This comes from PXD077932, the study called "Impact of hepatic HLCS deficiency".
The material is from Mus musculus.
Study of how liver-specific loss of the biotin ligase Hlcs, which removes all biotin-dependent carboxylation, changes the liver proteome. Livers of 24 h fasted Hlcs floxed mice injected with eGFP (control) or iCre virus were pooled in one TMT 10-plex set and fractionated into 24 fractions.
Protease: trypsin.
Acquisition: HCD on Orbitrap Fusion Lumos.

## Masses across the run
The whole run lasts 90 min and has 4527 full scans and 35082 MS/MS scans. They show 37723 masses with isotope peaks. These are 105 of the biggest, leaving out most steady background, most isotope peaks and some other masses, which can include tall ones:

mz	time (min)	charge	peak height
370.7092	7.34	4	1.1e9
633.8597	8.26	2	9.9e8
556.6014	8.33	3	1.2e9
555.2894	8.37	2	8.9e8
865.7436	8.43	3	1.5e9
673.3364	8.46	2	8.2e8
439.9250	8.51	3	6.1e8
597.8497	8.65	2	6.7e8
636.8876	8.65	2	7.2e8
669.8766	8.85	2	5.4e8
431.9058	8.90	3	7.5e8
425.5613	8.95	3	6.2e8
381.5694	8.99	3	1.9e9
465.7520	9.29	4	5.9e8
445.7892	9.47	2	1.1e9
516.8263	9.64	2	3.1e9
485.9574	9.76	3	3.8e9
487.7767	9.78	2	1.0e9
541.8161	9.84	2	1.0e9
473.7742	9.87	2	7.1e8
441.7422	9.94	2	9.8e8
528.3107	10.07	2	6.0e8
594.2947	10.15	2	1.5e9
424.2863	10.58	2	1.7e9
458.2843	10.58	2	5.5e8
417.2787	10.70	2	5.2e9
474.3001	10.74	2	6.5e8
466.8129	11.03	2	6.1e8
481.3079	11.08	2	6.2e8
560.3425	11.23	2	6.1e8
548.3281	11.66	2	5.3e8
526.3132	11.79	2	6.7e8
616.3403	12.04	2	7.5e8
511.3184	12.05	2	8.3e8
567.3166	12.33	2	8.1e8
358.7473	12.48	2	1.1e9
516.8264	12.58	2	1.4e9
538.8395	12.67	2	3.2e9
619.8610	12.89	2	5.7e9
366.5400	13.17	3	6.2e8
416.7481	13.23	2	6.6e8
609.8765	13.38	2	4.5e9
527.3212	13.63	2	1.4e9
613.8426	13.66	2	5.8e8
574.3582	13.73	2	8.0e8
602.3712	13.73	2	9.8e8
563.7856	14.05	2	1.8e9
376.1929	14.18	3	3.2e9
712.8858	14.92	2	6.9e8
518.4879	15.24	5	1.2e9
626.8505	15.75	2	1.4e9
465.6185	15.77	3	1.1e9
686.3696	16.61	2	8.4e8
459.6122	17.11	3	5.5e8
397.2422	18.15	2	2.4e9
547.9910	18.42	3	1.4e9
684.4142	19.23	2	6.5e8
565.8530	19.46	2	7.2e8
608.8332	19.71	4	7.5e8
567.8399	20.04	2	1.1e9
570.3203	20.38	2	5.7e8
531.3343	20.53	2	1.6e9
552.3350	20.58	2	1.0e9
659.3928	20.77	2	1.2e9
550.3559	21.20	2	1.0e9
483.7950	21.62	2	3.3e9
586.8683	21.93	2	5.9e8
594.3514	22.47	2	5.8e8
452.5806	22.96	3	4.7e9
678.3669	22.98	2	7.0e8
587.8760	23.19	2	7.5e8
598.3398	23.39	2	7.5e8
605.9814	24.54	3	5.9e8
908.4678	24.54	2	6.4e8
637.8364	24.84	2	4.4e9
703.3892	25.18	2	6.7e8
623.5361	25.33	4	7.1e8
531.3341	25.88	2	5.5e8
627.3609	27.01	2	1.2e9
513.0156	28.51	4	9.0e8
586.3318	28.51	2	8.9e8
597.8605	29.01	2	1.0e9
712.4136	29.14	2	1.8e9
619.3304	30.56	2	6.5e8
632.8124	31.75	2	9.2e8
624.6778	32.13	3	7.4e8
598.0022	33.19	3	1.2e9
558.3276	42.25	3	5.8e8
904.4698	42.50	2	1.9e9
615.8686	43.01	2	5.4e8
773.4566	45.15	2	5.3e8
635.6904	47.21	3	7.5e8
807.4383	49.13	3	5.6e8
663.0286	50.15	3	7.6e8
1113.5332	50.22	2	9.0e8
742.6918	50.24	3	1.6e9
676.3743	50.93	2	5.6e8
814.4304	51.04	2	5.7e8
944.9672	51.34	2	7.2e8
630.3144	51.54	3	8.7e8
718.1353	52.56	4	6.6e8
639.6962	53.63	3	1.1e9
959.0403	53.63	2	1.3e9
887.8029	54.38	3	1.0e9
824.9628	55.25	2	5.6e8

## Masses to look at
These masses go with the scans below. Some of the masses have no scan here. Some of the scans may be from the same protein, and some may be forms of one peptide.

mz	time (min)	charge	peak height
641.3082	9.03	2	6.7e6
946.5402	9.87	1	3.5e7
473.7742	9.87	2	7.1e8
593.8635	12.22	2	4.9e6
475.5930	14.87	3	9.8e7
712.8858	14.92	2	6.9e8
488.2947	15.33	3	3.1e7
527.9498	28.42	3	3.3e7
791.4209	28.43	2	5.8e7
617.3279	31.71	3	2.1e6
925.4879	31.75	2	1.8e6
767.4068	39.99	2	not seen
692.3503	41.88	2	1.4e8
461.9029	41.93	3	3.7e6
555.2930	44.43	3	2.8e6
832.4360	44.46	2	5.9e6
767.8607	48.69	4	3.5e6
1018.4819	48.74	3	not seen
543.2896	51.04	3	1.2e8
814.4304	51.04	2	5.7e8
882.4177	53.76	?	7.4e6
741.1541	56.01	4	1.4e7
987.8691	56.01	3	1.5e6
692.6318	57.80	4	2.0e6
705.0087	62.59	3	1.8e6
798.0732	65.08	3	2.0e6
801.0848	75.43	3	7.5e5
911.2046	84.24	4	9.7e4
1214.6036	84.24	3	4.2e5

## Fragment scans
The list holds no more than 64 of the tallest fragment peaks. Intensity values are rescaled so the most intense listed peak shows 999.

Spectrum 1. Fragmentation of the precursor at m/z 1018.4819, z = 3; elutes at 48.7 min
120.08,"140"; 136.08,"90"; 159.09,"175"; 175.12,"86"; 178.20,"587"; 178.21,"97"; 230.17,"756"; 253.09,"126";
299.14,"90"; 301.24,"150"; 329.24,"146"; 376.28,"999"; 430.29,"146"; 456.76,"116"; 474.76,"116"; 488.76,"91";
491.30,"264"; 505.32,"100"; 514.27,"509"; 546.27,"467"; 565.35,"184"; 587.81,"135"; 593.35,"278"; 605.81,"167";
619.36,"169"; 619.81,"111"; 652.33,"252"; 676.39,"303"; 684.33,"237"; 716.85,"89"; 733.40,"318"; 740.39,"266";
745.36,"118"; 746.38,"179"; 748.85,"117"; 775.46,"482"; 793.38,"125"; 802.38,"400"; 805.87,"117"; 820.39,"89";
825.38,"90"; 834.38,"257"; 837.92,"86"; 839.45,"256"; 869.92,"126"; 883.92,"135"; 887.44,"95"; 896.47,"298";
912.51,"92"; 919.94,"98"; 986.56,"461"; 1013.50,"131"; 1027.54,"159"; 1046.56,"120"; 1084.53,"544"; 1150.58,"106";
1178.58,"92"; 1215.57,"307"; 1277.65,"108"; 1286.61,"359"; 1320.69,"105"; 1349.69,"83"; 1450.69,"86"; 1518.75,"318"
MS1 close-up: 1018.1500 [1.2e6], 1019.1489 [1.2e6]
Sequences that fit: {"[+229.1629]-VTYM[+15.9949]VHDFEEGGGVAMGMYNQDK[+229.1629] via the M+1 peak": 0.99}
Protein: Isocitrate dehydrogenase [NADP] cytoplasmic (Idh1, O88844)
Matched peaks:
imm. F 120.08
imm. Y 136.08
tag ion 230.17
internal HD 253.09
a1 301.24
b1 329.24
y1 376.28
b2 430.29
b6 2+ 488.76
y2 491.30
b7 2+ 546.27
a3 565.35
b3 593.35
y3 619.36
b8 2+ 619.81
b4-CH4SO 676.39
b9 2+ 684.33
y4 733.40
b4 740.39
b10 2+ 748.85
b5-CH4SO 775.46
b12 2+ 805.87
b13-H2O 2+ 825.38
b13 2+ 834.38
b5 839.45
b14 2+ 883.92
y5 896.47
b6-CH4SO 912.51
b7-CH4SO 1027.54
y7 1084.53
y8 1215.57
y9 1286.61

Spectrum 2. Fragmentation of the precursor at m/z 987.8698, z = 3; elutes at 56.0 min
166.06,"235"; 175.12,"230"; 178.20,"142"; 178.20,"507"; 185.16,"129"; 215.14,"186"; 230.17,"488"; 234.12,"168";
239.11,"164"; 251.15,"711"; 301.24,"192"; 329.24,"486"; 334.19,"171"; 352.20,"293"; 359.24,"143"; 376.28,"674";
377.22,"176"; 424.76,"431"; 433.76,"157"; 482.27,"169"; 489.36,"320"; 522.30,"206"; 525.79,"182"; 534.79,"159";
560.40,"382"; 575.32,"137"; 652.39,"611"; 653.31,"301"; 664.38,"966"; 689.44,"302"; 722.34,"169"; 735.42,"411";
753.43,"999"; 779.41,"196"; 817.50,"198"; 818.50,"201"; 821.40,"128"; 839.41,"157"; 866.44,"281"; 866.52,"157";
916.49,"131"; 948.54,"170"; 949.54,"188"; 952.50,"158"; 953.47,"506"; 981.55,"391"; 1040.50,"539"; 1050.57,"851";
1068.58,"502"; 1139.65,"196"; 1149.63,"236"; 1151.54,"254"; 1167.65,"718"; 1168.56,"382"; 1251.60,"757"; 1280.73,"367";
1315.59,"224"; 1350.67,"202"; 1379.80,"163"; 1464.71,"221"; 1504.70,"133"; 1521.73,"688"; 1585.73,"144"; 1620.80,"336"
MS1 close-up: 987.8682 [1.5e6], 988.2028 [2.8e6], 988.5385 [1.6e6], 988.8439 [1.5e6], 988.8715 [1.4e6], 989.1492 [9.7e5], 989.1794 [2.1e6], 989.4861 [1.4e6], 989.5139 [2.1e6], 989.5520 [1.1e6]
Sequences that fit: {"IHTIVISVQHNEDITLEAMQEALK[+229.1629]": 0.90}
Protein: S-adenosylmethionine synthase isoform type-1 (Mat1a, Q91X83)
Matched peaks:
tag ion 230.17
b2 251.15
b3-H2O 334.19
b3 352.20
y1 376.28
y2 489.36
y3 560.40
y4 689.44
y5 817.50
y5 isotope 818.50
y6 948.54
y6 isotope 949.54

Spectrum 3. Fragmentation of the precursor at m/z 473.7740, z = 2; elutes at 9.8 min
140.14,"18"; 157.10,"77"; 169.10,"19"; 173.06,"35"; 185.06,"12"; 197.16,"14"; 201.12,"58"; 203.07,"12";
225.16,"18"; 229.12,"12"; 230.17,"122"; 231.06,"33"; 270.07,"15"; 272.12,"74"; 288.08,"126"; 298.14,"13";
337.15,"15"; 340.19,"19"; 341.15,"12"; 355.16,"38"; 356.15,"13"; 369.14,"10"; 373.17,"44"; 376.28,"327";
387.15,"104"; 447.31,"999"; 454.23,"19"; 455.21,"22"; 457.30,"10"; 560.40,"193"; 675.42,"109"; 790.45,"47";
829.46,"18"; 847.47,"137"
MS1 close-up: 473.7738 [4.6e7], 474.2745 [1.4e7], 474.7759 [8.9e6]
Sequences that fit: {"VGDDIAK[+229.1629]": 0.99}
Protein: Large ribosomal subunit protein uL11 (Rpl12, P35979)
Matched peaks:
b2 157.10
internal GD 173.06
internal DI-CO 201.12
internal DD-CO 203.07
internal DI 229.12
tag ion 230.17
internal DD 231.06
b3 272.12
internal GDD 288.08
b4-H2O 369.14
y1 376.28
b4 387.15
y2 447.31
y3 560.40
y4 675.42
y5 790.45
y6-H2O 829.46
y6 847.47

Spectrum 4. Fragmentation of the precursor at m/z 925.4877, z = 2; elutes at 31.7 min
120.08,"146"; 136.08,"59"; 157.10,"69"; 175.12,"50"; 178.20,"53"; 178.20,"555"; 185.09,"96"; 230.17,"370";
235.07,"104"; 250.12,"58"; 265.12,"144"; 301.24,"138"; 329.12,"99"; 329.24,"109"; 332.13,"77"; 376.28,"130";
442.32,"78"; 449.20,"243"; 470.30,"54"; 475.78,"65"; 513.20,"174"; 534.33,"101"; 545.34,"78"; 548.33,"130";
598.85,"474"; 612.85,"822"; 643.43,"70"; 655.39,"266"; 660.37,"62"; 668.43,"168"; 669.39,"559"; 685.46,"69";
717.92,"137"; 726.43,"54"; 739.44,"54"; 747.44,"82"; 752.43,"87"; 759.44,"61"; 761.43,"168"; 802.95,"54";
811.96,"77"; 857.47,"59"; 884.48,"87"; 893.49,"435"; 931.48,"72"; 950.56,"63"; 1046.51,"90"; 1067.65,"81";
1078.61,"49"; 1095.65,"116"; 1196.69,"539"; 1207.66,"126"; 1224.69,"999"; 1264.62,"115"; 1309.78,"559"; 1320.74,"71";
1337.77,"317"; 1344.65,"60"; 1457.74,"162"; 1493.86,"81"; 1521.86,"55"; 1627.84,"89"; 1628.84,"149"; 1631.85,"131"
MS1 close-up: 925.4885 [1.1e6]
Sequences that fit: {"[+229.1629]-VLSRPNAQELPSM[+15.9949]Y": 0.99}
Protein: Prohibitin-2 (Phb2, O35129)
Matched peaks:
imm. Y 136.08
internal PS-CO 157.10
internal PS 185.09
tag ion 230.17
internal SM[+15.9949] 235.07
y2-CH4SO 265.12
a1 301.24
y2 329.12
b1 329.24
internal PSM[+15.9949] 332.13
b2 442.32
y4-CH4SO 449.20
b7-NH3 2+ 475.78
y4 513.20
b8 2+ 548.33
b9 2+ 612.85
b4-NH3 668.43
b10 2+ 669.39
b4 685.46
b11 2+ 717.92
b12-H2O 2+ 752.43
b12 2+ 761.43
precursor-CH4SO 2+ 893.49
b7-NH3 950.56
a8 1067.65
b8-NH3 1078.61
b8 1095.65
a9 1196.69
b9-NH3 1207.66
b9 1224.69
a10 1309.78
b10-NH3 1320.74
b10 1337.77
y12-CH4SO 1344.65
y13-CH4SO 1457.74
a12 1493.86
b12 1521.86

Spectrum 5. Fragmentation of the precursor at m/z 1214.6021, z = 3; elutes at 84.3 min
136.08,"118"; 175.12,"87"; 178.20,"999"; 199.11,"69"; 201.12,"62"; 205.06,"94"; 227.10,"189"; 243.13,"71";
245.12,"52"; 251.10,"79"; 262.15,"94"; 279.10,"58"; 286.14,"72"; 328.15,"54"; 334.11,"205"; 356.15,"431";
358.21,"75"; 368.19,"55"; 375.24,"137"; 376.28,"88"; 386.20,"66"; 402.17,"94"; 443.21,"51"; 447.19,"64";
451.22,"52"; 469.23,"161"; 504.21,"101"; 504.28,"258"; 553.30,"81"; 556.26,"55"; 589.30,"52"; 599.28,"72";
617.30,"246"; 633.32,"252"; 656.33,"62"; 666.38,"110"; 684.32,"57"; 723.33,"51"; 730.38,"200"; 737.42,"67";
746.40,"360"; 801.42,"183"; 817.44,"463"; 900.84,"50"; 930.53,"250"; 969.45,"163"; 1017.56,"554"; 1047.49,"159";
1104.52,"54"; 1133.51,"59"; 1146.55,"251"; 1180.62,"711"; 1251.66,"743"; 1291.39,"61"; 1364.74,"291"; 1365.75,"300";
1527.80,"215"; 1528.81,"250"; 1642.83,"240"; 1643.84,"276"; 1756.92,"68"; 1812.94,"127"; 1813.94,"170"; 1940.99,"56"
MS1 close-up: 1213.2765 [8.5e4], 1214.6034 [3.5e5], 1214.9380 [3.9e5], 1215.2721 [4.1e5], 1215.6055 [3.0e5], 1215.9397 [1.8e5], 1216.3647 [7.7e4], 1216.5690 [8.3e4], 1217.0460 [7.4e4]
Sequences that fit: {"M[+15.9949]GELGLLAMDVPEELSGAGLDYLAYSIALEEISR": 0.99}
Protein: Short-chain specific acyl-CoA dehydrogenase, mitochondrial (Acads, Q07417)
Matched peaks:
imm. Y 136.08
y1 175.12
internal PE-CO 199.11
internal LS 201.12
b2 205.06
internal PE 227.10
internal EL 243.13
y2-NH3 245.12
internal YS 251.10
y2 262.15
internal DY 279.10
internal GLD 286.14
b3 334.11
internal PEE 356.15
y3-NH3 358.21
y3 375.24
internal ALEE 443.21
b4 447.19
internal PEEL 469.23
b5 504.21
y4 504.28
b6-CH4SO 553.30
internal PEELS 556.26
a6 589.30
b6-H2O 599.28
b6 617.30
y5 633.32
b7-CH4SO 666.38
b7 730.38
b8-CH4SO 737.42
y6 746.40
b8 801.42
y7 817.44
y8 930.53
y9 1017.56
b10 1047.49
b11 1146.55
y10 1180.62
y11 1251.66
y12 1364.74
y12 isotope 1365.75
y13 1527.80
y13 isotope 1528.81
y14 1642.83
y14 isotope 1643.84
y16 1812.94
y16 isotope 1813.94
y18 1940.99

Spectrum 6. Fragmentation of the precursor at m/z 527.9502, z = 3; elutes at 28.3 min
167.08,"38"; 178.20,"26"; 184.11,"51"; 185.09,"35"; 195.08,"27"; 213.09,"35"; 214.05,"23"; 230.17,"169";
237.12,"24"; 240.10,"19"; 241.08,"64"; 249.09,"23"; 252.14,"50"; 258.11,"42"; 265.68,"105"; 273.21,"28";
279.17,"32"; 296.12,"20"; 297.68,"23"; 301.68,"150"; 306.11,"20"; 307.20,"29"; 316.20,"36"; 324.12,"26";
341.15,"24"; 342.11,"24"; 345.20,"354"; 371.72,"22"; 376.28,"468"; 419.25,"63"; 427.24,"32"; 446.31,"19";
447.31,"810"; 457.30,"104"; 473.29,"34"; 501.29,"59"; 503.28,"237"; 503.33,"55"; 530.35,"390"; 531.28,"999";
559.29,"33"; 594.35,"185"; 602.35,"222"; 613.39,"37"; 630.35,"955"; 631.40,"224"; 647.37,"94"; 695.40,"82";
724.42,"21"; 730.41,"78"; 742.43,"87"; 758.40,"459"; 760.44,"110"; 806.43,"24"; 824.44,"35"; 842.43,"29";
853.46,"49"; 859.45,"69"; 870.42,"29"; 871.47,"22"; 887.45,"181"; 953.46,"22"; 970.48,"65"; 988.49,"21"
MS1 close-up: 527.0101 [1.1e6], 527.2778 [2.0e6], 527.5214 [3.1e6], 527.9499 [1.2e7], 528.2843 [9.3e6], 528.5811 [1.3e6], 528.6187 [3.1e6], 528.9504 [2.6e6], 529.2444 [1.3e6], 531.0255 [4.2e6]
Sequences that fit: {"[+229.1629]-DWVQETM[+15.9949]AK[+229.1629]": 0.99}
Protein: Haptoglobin (Hp, Q61646)
Matched peaks:
tag ion 230.17
internal QE-H2O 240.10
internal TM[+15.9949] 249.09
internal QE 258.11
y3-CH4SO 2+ 265.68
y3 2+ 297.68
b1 345.20
y1 376.28
y2 447.31
a2 503.28
y3-CH4SO 530.35
b2 531.28
y3 594.35
a3 602.35
b3 630.35
y4-CH4SO 631.40
y4 695.40
a4 730.41
b4 758.40
y5-CH4SO 760.44
y5-H2O 806.43
y5 824.44
a5 859.45
b5-NH3 870.42
b5 887.45
b6-H2O 970.48
b6 988.49

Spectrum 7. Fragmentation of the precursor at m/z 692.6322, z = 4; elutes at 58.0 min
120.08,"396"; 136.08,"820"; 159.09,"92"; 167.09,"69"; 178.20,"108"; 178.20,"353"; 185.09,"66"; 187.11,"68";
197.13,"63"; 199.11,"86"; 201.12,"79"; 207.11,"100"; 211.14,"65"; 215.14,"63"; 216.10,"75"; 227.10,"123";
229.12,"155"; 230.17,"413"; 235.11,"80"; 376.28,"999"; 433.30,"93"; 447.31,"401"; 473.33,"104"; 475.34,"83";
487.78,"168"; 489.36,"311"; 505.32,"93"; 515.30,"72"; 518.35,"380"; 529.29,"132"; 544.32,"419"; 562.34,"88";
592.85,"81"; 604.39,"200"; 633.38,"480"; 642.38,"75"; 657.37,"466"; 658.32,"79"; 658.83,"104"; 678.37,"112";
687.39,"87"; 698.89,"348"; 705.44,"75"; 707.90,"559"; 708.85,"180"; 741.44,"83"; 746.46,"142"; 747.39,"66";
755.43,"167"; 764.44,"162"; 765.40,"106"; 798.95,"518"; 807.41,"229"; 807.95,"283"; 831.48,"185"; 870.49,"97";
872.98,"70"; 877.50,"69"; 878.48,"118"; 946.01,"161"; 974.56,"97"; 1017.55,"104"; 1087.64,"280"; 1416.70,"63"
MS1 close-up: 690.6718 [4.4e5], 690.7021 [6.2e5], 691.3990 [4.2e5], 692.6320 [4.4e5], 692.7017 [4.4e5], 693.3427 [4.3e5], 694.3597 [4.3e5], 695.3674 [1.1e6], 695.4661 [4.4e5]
Sequences that fit: {"[+229.1629]-K[+229.1629]EEEIPETISFEMLDAAK[+229.1629]": 0.99}
Protein: Protein FAM162A (Fam162a, Q9D6U8)
Matched peaks:
imm. F 120.08
internal TI-H2O 197.13
internal PE-CO 199.11
internal IS 201.12
internal SF-CO 207.11
internal IP 211.14
internal TI 215.14
internal PE 227.10
internal LD 229.12
tag ion 230.17
internal SF 235.11
y1 376.28
y2 447.31
b4 2+ 487.78
y3 518.35
b5 2+ 544.32
b6 2+ 592.85
y4 633.38
b7 2+ 657.37
b8-H2O 2+ 698.89
b8 2+ 707.90
y5 746.46
b9-H2O 2+ 755.43
b9 2+ 764.44
b10-H2O 2+ 798.95
b10 2+ 807.95
y6 877.50
b12 2+ 946.01
b4 974.56
b5 1087.64

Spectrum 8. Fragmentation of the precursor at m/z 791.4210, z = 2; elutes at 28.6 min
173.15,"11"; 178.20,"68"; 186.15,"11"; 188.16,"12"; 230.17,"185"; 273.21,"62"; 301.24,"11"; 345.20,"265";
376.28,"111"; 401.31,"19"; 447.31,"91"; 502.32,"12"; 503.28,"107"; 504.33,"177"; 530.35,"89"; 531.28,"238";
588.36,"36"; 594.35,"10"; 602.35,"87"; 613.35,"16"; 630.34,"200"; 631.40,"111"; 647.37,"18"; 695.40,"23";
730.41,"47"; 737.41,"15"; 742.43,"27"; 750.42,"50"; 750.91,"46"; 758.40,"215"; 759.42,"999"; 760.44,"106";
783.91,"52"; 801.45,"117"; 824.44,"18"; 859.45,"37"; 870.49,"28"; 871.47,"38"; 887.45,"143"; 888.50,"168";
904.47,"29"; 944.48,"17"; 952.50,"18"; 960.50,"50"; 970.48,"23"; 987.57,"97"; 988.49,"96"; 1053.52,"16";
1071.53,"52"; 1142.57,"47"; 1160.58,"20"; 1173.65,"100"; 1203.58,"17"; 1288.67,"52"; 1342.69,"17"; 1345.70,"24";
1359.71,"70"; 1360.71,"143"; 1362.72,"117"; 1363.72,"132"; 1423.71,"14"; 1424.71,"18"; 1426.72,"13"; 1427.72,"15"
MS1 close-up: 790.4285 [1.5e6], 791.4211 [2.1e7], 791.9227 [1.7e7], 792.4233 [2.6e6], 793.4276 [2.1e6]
The same neutral mass as scan 6, at another charge and at about the same time. Recurring here: scan 6's b4, b5, b6, y1, y2, y3, y4 and y5.
Sequences that fit: {"[+229.1629]-DWVQETM[+15.9949]AK[+229.1629]": 0.99}
Protein: Haptoglobin (Hp, Q61646)
Matched peaks:
tag ion 230.17
b1 345.20
y1 376.28
y2 447.31
a2 503.28
y3-CH4SO 530.35
b2 531.28
y3 594.35
a3 602.35
b3 630.34
y4-CH4SO 631.40
y4 695.40
a4 730.41
b4 758.40
precursor-CH4SO 2+ 759.42
y5-CH4SO 760.44
y5 824.44
a5 859.45
b5 887.45
y6-CH4SO 888.50
y6 952.50
a6 960.50
b6-H2O 970.48
y7-CH4SO 987.57
b6 988.49
b7-CH4SO 1071.53
b8-CH4SO 1142.57
y8-CH4SO 1173.65

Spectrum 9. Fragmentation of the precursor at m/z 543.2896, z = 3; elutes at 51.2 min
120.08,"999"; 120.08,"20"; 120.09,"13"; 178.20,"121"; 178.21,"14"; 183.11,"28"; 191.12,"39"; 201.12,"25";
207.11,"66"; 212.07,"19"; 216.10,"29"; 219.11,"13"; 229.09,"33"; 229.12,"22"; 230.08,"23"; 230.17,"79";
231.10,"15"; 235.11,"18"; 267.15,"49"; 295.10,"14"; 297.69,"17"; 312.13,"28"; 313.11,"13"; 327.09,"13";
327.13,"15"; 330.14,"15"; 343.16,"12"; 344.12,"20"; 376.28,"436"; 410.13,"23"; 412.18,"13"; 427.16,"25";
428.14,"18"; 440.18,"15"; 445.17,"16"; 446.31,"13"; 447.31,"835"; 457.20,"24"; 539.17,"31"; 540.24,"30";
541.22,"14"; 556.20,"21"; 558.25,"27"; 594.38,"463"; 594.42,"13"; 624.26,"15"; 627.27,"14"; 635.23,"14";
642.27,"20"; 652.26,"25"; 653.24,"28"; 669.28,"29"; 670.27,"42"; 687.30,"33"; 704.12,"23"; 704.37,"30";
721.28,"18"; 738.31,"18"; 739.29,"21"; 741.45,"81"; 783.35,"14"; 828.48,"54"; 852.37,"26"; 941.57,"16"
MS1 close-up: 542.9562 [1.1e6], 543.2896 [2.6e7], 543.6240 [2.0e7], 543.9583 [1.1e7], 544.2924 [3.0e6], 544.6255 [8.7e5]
Sequences that fit: {"LDNNTELSFFAK[+229.1629]": 0.99}
Protein: Isocitrate dehydrogenase [NADP] cytoplasmic (Idh1, O88844)
Matched peaks:
imm. F 120.08
internal FA-CO 191.12
a2 201.12
internal SF-CO 207.11
internal NT 216.10
internal FA 219.11
internal NN 229.09
b2 229.12
internal DN 230.08
tag ion 230.17
internal TE 231.10
internal SF 235.11
y3 2+ 297.69
internal NNT-H2O 312.13
internal NNT 330.14
b3 343.16
internal DNN 344.12
y1 376.28
b4-NH3 440.18
internal DNNT 445.17
y2 447.31
b4 457.20
b5-H2O 540.24
b5-NH3 541.22
b5 558.25
y3 594.38
b6-H2O 669.28
b6-NH3 670.27
b6 687.30
y4 741.45
b7-NH3 783.35
y5 828.48
y6 941.57

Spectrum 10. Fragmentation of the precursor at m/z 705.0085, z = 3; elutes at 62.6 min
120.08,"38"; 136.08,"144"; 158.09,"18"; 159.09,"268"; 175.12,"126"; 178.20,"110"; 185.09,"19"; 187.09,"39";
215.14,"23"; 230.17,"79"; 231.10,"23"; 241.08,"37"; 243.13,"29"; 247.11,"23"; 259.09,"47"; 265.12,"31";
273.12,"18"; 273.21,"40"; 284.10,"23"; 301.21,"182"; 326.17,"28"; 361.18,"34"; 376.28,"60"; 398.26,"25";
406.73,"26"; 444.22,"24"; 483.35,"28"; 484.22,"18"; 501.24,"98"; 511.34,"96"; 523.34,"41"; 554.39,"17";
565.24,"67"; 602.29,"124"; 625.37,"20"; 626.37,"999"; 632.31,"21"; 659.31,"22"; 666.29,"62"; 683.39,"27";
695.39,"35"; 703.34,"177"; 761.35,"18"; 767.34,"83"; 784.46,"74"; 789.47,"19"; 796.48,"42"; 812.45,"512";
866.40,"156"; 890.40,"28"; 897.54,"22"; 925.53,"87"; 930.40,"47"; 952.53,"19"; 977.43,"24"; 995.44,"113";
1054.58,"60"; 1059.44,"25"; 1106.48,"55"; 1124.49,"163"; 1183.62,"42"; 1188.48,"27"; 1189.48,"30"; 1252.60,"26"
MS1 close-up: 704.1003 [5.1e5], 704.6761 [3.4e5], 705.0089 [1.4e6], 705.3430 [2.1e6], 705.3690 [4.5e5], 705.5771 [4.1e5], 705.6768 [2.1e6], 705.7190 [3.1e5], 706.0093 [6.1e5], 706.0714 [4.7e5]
Sequences that fit: {"[+229.1629]-APIDWIEEYTTGM[+15.9949]ADR": 0.99}
Protein: Alpha-1,3/1,6-mannosyltransferase ALG2 (Alg2, Q9DBE8)
Matched peaks:
imm. Y 136.08
y1-NH3 158.09
imm. W 159.09
y1 175.12
internal IE-CO 215.14
tag ion 230.17
internal EE-CO 231.10
internal EE-H2O 241.08
internal IE 243.13
internal YT-H2O 247.11
internal EE 259.09
internal YT 265.12
y2-NH3 273.12
a1 273.21
b1 301.21
internal PID 326.17
y3 361.18
b2 398.26
y4-CH4SO 444.22
a3 483.35
y5-CH4SO 501.24
b3 511.34
y5 565.24
y6-CH4SO 602.29
b4 626.37
y6 666.29
y7-CH4SO 703.34
y7 767.34
a5 784.46
b5 812.45
y8-CH4SO 866.40
a6 897.54
b6 925.53
y8 930.40
y9-CH4SO 995.44
b7 1054.58
y9 1059.44
y10-CH4SO 1124.49
b8 1183.62
y10 1188.48
y10 isotope 1189.48

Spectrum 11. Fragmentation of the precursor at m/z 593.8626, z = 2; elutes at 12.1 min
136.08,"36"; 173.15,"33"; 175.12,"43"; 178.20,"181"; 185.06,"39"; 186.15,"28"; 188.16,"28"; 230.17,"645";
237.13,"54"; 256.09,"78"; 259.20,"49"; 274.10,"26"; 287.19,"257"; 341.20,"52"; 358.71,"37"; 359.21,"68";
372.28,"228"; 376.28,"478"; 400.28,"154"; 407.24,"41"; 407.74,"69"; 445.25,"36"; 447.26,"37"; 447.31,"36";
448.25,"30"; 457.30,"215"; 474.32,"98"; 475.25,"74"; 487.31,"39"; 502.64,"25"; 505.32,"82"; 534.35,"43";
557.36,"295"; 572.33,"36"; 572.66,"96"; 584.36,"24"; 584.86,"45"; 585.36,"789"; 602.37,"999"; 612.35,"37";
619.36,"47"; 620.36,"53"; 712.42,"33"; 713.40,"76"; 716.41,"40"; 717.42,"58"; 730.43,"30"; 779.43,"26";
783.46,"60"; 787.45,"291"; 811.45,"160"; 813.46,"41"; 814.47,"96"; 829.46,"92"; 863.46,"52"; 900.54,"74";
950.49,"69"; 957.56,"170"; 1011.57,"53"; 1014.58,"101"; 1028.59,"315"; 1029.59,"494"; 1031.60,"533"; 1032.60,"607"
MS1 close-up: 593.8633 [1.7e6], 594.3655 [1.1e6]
Sequences that fit: {"[+229.1629]-GIGQPEK[+229.1629]": 0.99}
Protein: SPRY domain-containing protein 4 (Spryd4, Q91WK1)
Matched peaks:
tag ion 230.17
a1 259.20
b1 287.19
a2 372.28
y1 376.28
b2 400.28
b3 457.30
y2-H2O 487.31
y2 505.32
a4 557.36
y3-H2O 584.36
precursor-H2O 2+ 584.86
b4 585.36
y3 602.37
y4-H2O 712.42
y4-NH3 713.40
y4 730.43
a6 783.46
y5 787.45
b6 811.45
y6 900.54

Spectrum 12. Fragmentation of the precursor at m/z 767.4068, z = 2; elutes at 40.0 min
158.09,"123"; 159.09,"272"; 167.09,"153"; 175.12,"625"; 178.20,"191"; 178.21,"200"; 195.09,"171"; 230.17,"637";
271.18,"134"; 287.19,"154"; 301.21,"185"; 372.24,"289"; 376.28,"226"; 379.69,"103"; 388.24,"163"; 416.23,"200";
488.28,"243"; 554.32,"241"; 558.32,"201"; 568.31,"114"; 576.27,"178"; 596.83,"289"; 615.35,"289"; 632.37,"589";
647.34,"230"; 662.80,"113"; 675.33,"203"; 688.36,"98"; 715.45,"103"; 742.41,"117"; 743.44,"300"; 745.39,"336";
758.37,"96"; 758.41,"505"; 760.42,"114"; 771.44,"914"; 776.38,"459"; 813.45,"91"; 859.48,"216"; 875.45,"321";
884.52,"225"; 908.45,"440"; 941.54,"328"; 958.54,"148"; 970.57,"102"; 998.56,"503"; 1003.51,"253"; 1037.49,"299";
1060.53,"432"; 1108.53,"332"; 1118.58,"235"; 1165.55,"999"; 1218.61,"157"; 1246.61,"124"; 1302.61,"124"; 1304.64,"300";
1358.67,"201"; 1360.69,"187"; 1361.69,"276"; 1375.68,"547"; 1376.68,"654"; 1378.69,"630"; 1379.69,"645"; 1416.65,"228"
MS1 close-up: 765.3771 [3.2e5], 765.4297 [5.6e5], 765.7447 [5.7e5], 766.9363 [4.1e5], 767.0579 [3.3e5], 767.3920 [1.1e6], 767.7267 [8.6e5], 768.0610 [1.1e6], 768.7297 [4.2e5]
Sequences that fit: {"[+229.1629]-GEC[+57.0215]VTVQGWIR": 0.99}
Protein: Asparaginyl-tRNA synthetase (Nars2, Q8BGV0)
Matched peaks:
y1-NH3 158.09
imm. W 159.09
y1 175.12
tag ion 230.17
y2-NH3 271.18
b1 287.19
a2 388.24
b2 416.23
b3 576.27
a4 647.34
b4 675.33
b5-H2O 758.37
b5 776.38
y7 859.48
b6 875.45
y8 958.54
b7 1003.51
b8 1060.53
y9 1118.58
a9 1218.61
b9 1246.61

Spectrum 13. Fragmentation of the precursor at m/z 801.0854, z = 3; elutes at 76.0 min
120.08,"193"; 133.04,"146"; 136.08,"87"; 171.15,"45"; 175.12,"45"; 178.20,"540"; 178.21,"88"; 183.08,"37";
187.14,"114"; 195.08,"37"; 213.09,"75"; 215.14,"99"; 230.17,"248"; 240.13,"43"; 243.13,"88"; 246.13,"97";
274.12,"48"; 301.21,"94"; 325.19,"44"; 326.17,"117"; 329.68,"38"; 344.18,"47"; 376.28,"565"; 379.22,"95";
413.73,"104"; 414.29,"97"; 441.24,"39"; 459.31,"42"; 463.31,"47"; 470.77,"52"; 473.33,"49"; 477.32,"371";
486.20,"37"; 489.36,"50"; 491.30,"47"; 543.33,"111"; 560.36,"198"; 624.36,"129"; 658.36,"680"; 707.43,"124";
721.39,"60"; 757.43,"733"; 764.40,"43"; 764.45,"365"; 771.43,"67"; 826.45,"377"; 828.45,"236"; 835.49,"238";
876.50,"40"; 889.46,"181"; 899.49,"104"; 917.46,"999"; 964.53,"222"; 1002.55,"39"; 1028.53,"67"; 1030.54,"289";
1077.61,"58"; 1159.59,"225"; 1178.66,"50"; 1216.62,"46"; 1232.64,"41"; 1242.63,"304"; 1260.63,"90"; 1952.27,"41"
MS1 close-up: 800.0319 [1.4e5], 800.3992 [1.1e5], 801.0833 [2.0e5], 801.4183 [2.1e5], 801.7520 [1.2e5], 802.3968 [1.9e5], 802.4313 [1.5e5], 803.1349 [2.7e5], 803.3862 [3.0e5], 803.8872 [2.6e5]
Sequences that fit: {"[+229.1629]-ALEDVC[+57.0215]IETIEAGFM[+15.9949]TK[+229.1629]": 0.99}
Protein: Isocitrate dehydrogenase [NADP] cytoplasmic (Idh1, O88844)
Matched peaks:
imm. F 120.08
imm. C(cam) 133.04
internal TI-CO 187.14
internal TI 215.14
tag ion 230.17
internal LE 243.13
internal C[+57.0215]I-CO 246.13
internal C[+57.0215]I 274.12
b1 301.21
internal IET-H2O 326.17
internal IET 344.18
y1 376.28
b2 414.29
y6-H2O 2+ 441.24
y2-H2O 459.31
y2 477.32
b3 543.33
y3-CH4SO 560.36
y3 624.36
b4 658.36
y4-CH4SO 707.43
b5 757.43
y5-CH4SO 764.45
y4 771.43
y5 828.45
y6-CH4SO 835.49
a6 889.46
y6 899.49
b6 917.46
y7-CH4SO 964.53
a7 1002.55
y7 1028.53
b7 1030.54
y8-CH4SO 1077.61
b8 1159.59
y9-CH4SO 1178.66
a9 1232.64
b9-H2O 1242.63
b9 1260.63

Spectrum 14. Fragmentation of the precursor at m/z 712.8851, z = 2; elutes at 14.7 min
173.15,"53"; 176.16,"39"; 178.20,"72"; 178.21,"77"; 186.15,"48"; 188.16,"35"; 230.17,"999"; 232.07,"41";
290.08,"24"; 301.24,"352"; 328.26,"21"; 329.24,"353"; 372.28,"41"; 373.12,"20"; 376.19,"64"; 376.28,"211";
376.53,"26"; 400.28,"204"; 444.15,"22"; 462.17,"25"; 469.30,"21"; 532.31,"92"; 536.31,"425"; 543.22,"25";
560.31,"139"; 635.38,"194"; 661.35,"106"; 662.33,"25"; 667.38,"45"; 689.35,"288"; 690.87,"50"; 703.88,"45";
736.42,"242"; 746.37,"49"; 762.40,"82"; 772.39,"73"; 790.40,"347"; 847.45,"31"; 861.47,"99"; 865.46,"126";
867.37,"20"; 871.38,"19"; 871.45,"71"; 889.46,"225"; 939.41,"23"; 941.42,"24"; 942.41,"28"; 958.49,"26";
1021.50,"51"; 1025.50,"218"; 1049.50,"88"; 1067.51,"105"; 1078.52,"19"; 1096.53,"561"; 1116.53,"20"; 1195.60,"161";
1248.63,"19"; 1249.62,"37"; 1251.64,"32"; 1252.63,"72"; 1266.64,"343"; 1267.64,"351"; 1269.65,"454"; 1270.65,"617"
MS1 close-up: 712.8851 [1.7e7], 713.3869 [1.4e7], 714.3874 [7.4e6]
Sequences that fit: {"[+229.1629]-VAC[+57.0215]ETVC[+57.0215]K[+229.1629]": 0.99}
Protein: S-adenosylmethionine synthase isoform type-1 (Mat1a, Q91X83)
Matched peaks:
tag ion 230.17
internal AC[+57.0215] 232.07
internal C[+57.0215]E 290.08
a1 301.24
b1 329.24
a2 372.28
y1 376.28
b2 400.28
internal AC[+57.0215]ET 462.17
a3 532.31
y2 536.31
b3 560.31
y3 635.38
a4 661.35
b4 689.35
precursor-H2O 2+ 703.88
y4 736.42
a5 762.40
b5-H2O 772.39
b5 790.40
y5-H2O 847.45
a6 861.47
y5 865.46
b6-H2O 871.45
b6 889.46
a7 1021.50
y6 1025.50
b7 1049.50
y7-H2O 1078.52
y7 1096.53

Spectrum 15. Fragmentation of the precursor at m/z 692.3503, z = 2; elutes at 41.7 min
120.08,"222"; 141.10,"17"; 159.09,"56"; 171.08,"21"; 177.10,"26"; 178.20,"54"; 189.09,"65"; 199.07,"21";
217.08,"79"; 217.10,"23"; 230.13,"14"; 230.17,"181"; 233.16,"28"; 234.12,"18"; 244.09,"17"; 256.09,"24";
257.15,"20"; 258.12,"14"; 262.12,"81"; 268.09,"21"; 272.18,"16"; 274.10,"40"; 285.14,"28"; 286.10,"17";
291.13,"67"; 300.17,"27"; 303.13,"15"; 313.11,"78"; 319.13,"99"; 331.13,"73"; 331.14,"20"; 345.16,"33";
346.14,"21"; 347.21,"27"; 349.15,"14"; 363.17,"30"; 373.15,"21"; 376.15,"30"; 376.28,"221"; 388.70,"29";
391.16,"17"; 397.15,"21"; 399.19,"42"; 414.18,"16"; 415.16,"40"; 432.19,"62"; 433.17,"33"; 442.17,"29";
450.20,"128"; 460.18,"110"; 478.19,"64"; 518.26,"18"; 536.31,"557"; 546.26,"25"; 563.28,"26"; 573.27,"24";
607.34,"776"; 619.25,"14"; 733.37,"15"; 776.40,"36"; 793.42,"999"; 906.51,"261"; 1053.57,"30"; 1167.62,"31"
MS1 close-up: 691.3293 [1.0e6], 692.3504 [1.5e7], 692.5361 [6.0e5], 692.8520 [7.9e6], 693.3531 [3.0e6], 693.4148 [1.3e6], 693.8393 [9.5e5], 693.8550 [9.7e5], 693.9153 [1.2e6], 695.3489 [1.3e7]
Sequences that fit: {"SEGGFIWAC[+57.0215]K[+229.1629]": 0.99}
Protein: Isocitrate dehydrogenase [NADP] cytoplasmic (Idh1, O88844)
Matched peaks:
imm. F 120.08
imm. W 159.09
a2 189.09
b2-H2O 199.07
b2 217.08
internal WA-CO 230.13
tag ion 230.17
internal EGG 244.09
b3-H2O 256.09
internal WA 258.12
internal GGF 262.12
internal IW-CO 272.18
b3 274.10
internal IW 300.17
a4 303.13
b4-H2O 313.11
b4 331.13
y1 376.28
internal EGGF 391.16
a5 450.20
b5-H2O 460.18
b5 478.19
y2 536.31
b6-H2O 573.27
y3 607.34
y4-NH3 776.40
y4 793.42
y5 906.51
y6 1053.57
y8 1167.62

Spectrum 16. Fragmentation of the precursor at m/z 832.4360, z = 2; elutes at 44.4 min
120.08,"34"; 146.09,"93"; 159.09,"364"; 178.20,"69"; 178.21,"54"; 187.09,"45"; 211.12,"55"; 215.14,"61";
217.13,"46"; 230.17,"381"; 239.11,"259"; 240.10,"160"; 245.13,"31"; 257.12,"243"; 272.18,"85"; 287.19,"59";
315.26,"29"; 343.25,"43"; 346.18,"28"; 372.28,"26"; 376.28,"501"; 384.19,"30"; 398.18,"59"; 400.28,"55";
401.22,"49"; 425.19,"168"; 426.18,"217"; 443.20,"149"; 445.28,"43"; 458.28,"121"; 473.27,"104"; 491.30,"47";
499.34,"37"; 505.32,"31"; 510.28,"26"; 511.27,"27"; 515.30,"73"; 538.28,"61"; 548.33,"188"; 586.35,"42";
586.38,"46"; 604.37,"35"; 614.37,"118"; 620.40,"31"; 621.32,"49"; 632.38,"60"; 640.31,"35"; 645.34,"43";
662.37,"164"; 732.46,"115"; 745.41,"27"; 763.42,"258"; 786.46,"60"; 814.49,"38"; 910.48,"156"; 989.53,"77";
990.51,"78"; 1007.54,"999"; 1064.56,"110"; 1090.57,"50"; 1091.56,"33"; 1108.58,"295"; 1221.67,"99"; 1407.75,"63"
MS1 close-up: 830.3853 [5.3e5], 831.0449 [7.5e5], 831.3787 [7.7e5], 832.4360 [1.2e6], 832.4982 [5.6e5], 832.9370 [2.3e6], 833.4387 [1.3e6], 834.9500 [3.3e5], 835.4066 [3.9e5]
Sequences that fit: {"QQWITPFTNGDK[+229.1629]": 0.99}
Protein: Short-chain specific acyl-CoA dehydrogenase, mitochondrial (Acads, Q07417)
Matched peaks:
imm. F 120.08
imm. W 159.09
internal IT 215.14
internal PF-CO 217.13
tag ion 230.17
b2-H2O 239.11
b2-NH3 240.10
internal PF 245.13
b2 257.12
internal TPF 346.18
y1 376.28
internal WIT 401.22
b3-H2O 425.19
b3-NH3 426.18
b3 443.20
y2 491.30
b4-H2O 538.28
y3 548.33
b5-NH3 640.31
y4-NH3 645.34
y4 662.37
y5-H2O 745.41
y5 763.42
y6 910.48
y7-H2O 989.53
y7-NH3 990.51
y7 1007.54
y8-H2O 1090.57
y8-NH3 1091.56
y8 1108.58
y9 1221.67
y10 1407.75

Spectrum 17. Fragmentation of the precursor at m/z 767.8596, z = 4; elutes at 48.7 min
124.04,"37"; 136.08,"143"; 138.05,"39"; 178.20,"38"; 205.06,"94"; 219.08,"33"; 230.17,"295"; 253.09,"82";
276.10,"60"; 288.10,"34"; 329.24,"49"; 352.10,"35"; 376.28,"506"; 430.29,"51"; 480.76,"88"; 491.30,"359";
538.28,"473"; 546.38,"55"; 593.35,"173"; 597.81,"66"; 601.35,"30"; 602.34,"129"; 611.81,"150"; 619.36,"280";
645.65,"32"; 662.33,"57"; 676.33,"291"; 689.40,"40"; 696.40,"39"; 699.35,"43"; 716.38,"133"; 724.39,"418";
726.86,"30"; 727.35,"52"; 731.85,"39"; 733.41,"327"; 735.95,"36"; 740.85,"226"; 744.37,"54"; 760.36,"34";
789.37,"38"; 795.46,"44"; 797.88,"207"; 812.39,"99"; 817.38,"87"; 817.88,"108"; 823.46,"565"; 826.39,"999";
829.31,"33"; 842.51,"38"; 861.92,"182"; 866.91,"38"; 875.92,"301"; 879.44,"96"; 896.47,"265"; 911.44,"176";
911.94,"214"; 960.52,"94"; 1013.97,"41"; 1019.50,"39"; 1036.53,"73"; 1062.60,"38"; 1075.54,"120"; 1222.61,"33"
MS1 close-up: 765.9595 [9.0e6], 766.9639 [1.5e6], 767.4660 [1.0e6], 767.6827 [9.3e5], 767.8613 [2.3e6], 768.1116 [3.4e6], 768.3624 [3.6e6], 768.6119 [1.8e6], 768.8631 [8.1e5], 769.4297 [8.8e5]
Sequences that fit: {"[+229.1629]-VTYMVHDFEEGGGVAM[+15.9949]GM[+15.9949]YNQDK[+229.1629]": 0.99}
Protein: Isocitrate dehydrogenase [NADP] cytoplasmic (Idh1, O88844)
Matched peaks:
imm. Y 136.08
internal M[+15.9949]G 205.06
internal AM[+15.9949] 219.08
tag ion 230.17
internal HD 253.09
internal AM[+15.9949]G 276.10
b1 329.24
internal M[+15.9949]GM[+15.9949] 352.10
y1 376.28
b2 430.29
b6 2+ 480.76
y2 491.30
b7 2+ 538.28
b3 593.35
y3-H2O 601.35
y3-NH3 602.34
b8 2+ 611.81
y3 619.36
b9 2+ 676.33
a4 696.40
y4-NH3 716.38
b4 724.39
b10-H2O 2+ 731.85
y4 733.41
b10 2+ 740.85
b11-H2O 2+ 760.36
a5 795.46
b12 2+ 797.88
b13-H2O 2+ 817.38
b13-H2O 2+ isotope 817.88
b5 823.46
b13 2+ 826.39
b14-H2O 2+ 866.91
b14 2+ 875.92
y5-NH3 879.44
y5 896.47
b15 2+ 911.44
b15 2+ isotope 911.94
b6 960.52
y7-CH4SO 1036.53
b7 1075.54
b8 1222.61

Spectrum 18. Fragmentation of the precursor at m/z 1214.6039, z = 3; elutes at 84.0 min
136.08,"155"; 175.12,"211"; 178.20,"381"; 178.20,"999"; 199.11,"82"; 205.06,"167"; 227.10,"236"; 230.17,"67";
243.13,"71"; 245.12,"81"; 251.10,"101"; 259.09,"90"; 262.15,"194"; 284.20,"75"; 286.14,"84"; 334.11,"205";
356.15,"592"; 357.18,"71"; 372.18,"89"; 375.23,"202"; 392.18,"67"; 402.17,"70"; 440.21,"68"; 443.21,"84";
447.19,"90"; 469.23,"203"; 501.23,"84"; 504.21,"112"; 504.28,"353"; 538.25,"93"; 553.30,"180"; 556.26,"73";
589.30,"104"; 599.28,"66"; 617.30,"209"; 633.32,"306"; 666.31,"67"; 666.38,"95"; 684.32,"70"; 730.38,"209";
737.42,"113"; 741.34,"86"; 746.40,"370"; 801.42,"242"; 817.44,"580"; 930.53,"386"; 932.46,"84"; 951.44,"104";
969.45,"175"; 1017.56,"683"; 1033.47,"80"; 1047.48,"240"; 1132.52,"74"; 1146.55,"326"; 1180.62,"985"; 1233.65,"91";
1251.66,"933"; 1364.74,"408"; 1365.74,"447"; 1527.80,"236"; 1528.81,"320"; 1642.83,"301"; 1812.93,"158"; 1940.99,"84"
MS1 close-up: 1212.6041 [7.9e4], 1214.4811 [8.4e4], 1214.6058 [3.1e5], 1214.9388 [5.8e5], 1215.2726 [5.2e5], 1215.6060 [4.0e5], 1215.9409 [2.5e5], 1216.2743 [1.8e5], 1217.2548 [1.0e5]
The same precursor as scan 5 and at about the same time. Recurring here: that scan's y9, y10, y11, y12, y13, y14, y16 and y18.
Sequences that fit: {"M[+15.9949]GELGLLAMDVPEELSGAGLDYLAYSIALEEISR": 0.99}
Protein: Short-chain specific acyl-CoA dehydrogenase, mitochondrial (Acads, Q07417)
Matched peaks:
imm. Y 136.08
y1 175.12
internal PE-CO 199.11
b2 205.06
internal PE 227.10
internal EL 243.13
y2-NH3 245.12
internal YS 251.10
internal EE 259.09
y2 262.15
internal LGL 284.20
internal GLD 286.14
b3 334.11
internal PEE 356.15
internal GELG 357.18
internal EEL 372.18
y3 375.23
internal LDY 392.18
b5-CH4SO 440.21
internal ALEE 443.21
b4 447.19
internal PEEL 469.23
b5 504.21
y4 504.28
b6-CH4SO 553.30
internal PEELS 556.26
a6 589.30
b6-H2O 599.28
b6 617.30
y5 633.32
b7-CH4SO 666.38
b7 730.38
b8-CH4SO 737.42
y6 746.40
b8 801.42
y7 817.44
y8 930.53
b9 932.46
y9 1017.56
b10 1047.48
b11 1146.55
y10 1180.62
y11-H2O 1233.65
y11 1251.66
y12 1364.74
y12 isotope 1365.74
y13 1527.80
y13 isotope 1528.81
y14 1642.83
y16 1812.93
y18 1940.99

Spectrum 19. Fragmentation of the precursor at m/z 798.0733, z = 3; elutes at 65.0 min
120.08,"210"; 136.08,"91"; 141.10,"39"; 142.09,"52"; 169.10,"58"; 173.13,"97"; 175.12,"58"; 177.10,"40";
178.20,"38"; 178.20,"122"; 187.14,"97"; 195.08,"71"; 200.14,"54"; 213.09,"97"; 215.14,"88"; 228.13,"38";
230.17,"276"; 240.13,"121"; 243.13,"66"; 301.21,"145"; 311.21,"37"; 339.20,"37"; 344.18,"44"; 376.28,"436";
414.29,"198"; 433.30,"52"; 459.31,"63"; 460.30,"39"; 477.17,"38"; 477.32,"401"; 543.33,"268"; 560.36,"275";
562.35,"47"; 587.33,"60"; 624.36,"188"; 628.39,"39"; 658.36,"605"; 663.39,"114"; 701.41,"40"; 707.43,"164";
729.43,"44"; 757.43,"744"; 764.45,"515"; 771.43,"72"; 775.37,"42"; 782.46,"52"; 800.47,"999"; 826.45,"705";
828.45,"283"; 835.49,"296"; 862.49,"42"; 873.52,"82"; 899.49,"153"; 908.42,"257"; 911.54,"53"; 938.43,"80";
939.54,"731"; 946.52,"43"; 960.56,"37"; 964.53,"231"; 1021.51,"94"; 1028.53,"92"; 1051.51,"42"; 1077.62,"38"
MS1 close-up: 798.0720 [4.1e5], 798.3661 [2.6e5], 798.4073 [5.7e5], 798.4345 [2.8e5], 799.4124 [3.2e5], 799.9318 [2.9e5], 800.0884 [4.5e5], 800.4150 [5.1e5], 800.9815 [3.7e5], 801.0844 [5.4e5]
Relative to scan 13, this peptide measures about 9.04 Da lighter. Shared peaks include that scan's b5, y1, y2, y3, y4, y5, y6 and y7. Shifted by that mass: that scan's b6 to 908.42, b7 to 1021.51.
Sequences that fit: {"[+229.1629]-ALEDVC[+47.9847]IETIEAGFM[+15.9949]TK[+229.1629]": 0.90}
Protein: Isocitrate dehydrogenase [NADP] cytoplasmic (Idh1, O88844)
Matched peaks:
imm. F 120.08
tag ion 230.17
b1 301.21
internal IET 344.18
y1 376.28
b2 414.29
y2-H2O 459.31
y2-NH3 460.30
y2 477.32
b3 543.33
y3-CH4SO 560.36
y3 624.36
b4 658.36
y4-CH4SO 707.43
a5 729.43
b5 757.43
y5-CH4SO 764.45
y4 771.43
y5 828.45
y6-CH4SO 835.49
y6 899.49
b6 908.42
y7-CH4SO 964.53
b7 1021.51
y7 1028.53
y8-CH4SO 1077.62

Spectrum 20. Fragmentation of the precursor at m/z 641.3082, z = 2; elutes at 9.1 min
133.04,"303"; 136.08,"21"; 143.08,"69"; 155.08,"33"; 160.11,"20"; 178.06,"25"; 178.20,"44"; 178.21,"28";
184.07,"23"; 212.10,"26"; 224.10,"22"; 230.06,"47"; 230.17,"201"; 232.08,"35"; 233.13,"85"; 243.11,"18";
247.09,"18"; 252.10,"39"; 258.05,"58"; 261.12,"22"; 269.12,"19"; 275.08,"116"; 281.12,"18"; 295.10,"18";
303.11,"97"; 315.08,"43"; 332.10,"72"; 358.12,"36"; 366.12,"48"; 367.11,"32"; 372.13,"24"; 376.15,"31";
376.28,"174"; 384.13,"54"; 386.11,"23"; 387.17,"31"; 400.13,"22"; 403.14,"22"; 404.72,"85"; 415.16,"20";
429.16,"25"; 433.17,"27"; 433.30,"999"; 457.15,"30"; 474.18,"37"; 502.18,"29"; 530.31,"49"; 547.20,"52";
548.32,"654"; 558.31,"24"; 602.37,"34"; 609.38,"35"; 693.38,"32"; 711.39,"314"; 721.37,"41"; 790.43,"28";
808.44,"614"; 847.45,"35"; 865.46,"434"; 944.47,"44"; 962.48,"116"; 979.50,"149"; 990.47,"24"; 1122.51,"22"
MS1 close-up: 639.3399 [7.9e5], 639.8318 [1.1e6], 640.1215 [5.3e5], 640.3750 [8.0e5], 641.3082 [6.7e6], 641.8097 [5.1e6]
Sequences that fit: {"AAC[+57.0215]NGPYDGK[+229.1629]": 0.99}
Protein: Glyoxalase domain-containing protein 4 (Glod4, Q9CPV4)
Matched peaks:
imm. C(cam) 133.04
imm. Y 136.08
b2 143.08
internal GP 155.08
tag ion 230.17
internal AC[+57.0215] 232.08
internal PY-CO 233.13
internal C[+57.0215]N-CO 247.09
internal PY 261.12
internal NGP 269.12
internal C[+57.0215]N 275.08
b3 303.11
internal C[+57.0215]NG 332.10
internal PYD 376.15
y1 376.28
b4-NH3 400.13
internal AC[+57.0215]NG 403.14
y5 2+ 404.72
internal C[+57.0215]NGP 429.16
internal GPYD 433.17
y2 433.30
b5-NH3 457.15
b5 474.18
y3-H2O 530.31
y3 548.32
y4-H2O 693.38
y4 711.39
y5-H2O 790.43
y5 808.44
y6-H2O 847.45
y6 865.46
y7-NH3 962.48
y7 979.50
y8-NH3 1122.51

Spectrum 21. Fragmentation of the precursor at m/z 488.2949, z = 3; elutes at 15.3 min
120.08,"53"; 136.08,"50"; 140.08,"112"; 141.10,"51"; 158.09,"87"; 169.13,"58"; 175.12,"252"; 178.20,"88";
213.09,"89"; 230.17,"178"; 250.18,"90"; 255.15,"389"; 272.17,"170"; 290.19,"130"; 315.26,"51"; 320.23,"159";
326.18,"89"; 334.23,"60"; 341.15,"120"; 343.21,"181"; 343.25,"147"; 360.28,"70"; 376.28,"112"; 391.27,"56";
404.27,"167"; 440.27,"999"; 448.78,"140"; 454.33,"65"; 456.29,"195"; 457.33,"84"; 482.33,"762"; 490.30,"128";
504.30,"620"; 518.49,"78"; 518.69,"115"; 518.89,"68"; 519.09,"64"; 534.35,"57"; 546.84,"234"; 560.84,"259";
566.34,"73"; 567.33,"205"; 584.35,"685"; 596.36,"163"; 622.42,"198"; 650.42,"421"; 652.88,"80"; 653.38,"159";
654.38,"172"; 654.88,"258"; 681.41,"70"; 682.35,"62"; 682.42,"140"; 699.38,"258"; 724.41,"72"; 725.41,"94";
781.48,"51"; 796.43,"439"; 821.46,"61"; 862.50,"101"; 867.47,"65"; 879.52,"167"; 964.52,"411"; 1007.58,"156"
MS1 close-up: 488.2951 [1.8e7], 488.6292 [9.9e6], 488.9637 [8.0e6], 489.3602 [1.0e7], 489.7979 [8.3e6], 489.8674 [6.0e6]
Sequences that fit: {"[+229.1629]-LRPAPDQLAPR": 0.99}
Protein: Steryl-sulfatase (Sts, P50427)
Matched peaks:
y1-NH3 158.09
y1 175.12
internal PD 213.09
tag ion 230.17
b2 2+ 250.18
y2-NH3 255.15
y2 272.17
b3-NH3 2+ 290.19
a1 315.26
y3-NH3 326.18
b4 2+ 334.23
internal PDQ 341.15
y3 343.21
b1 343.25
b6 2+ 440.27
y4 456.29
b2-NH3 482.33
b7 2+ 504.30
b8 2+ 560.84
y5-NH3 567.33
y5 584.35
b9 2+ 596.36
b4-NH3 650.42
y6-NH3 682.35
y6 699.38
y7 796.43
b6-NH3 862.50
y8 867.47
b6 879.52
y9 964.52
b7 1007.58

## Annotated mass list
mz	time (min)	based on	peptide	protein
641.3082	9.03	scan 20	AAC[+57.0215]NGPYDGK[+229.1629]	Glod4
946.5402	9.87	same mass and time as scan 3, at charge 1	VGDDIAK[+229.1629]	Rpl12
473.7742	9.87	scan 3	VGDDIAK[+229.1629]	Rpl12
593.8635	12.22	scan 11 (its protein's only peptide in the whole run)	[+229.1629]-GIGQPEK[+229.1629]	Spryd4 (rests on one peptide)
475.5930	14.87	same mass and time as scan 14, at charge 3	[+229.1629]-VAC[+57.0215]ETVC[+57.0215]K[+229.1629]	Mat1a
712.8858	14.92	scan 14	[+229.1629]-VAC[+57.0215]ETVC[+57.0215]K[+229.1629]	Mat1a
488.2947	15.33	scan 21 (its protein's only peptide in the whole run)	[+229.1629]-LRPAPDQLAPR	Sts (rests on one peptide)
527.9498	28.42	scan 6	[+229.1629]-DWVQETM[+15.9949]AK[+229.1629]	Hp
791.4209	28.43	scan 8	[+229.1629]-DWVQETM[+15.9949]AK[+229.1629]	Hp
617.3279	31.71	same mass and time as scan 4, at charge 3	[+229.1629]-VLSRPNAQELPSM[+15.9949]Y	Phb2
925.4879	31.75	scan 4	[+229.1629]-VLSRPNAQELPSM[+15.9949]Y	Phb2
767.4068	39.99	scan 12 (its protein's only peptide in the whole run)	[+229.1629]-GEC[+57.0215]VTVQGWIR	Nars2 (rests on one peptide)
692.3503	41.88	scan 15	SEGGFIWAC[+57.0215]K[+229.1629]	Idh1
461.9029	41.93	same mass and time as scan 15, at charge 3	SEGGFIWAC[+57.0215]K[+229.1629]	Idh1
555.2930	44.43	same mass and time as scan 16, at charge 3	QQWITPFTNGDK[+229.1629]	Acads
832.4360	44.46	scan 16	QQWITPFTNGDK[+229.1629]	Acads
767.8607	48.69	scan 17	[+229.1629]-VTYMVHDFEEGGGVAM[+15.9949]GM[+15.9949]YNQDK[+229.1629]	Idh1
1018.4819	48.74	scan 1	[+229.1629]-VTYM[+15.9949]VHDFEEGGGVAMGMYNQDK[+229.1629] via the M+1 peak	Idh1
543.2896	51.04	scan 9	LDNNTELSFFAK[+229.1629]	Idh1
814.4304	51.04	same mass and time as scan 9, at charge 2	LDNNTELSFFAK[+229.1629]	Idh1
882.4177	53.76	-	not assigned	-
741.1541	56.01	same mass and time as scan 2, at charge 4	IHTIVISVQHNEDITLEAMQEALK[+229.1629]	Mat1a
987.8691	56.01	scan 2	IHTIVISVQHNEDITLEAMQEALK[+229.1629]	Mat1a
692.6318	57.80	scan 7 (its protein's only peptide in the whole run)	[+229.1629]-K[+229.1629]EEEIPETISFEMLDAAK[+229.1629]	Fam162a (rests on one peptide)
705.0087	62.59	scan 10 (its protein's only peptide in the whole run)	[+229.1629]-APIDWIEEYTTGM[+15.9949]ADR	Alg2 (rests on one peptide)
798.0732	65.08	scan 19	[+229.1629]-ALEDVC[+47.9847]IETIEAGFM[+15.9949]TK[+229.1629]	Idh1
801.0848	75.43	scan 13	[+229.1629]-ALEDVC[+57.0215]IETIEAGFM[+15.9949]TK[+229.1629]	Idh1
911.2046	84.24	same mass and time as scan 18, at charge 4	M[+15.9949]GELGLLAMDVPEELSGAGLDYLAYSIALEEISR	Acads
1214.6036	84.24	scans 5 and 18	M[+15.9949]GELGLLAMDVPEELSGAGLDYLAYSIALEEISR	Acads

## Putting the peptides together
- Scans 1, 9, 13, 15, 17 and 19: 4 peptides of Isocitrate dehydrogenase [NADP] cytoplasmic (Idh1, O88844). These scans cover residues 165-187, 261-270 and 346-374 of its 414 residues.
- Scans 2 and 14: 2 peptides of S-adenosylmethionine synthase isoform type-1 (Mat1a, Q91X83). These scans cover residues 55-62 and 201-224 of its 396 residues.
- Scans 5, 16 and 18: 2 peptides of Short-chain specific acyl-CoA dehydrogenase, mitochondrial (Acads, Q07417). These scans cover residues 74-107 and 137-148 of its 412 residues.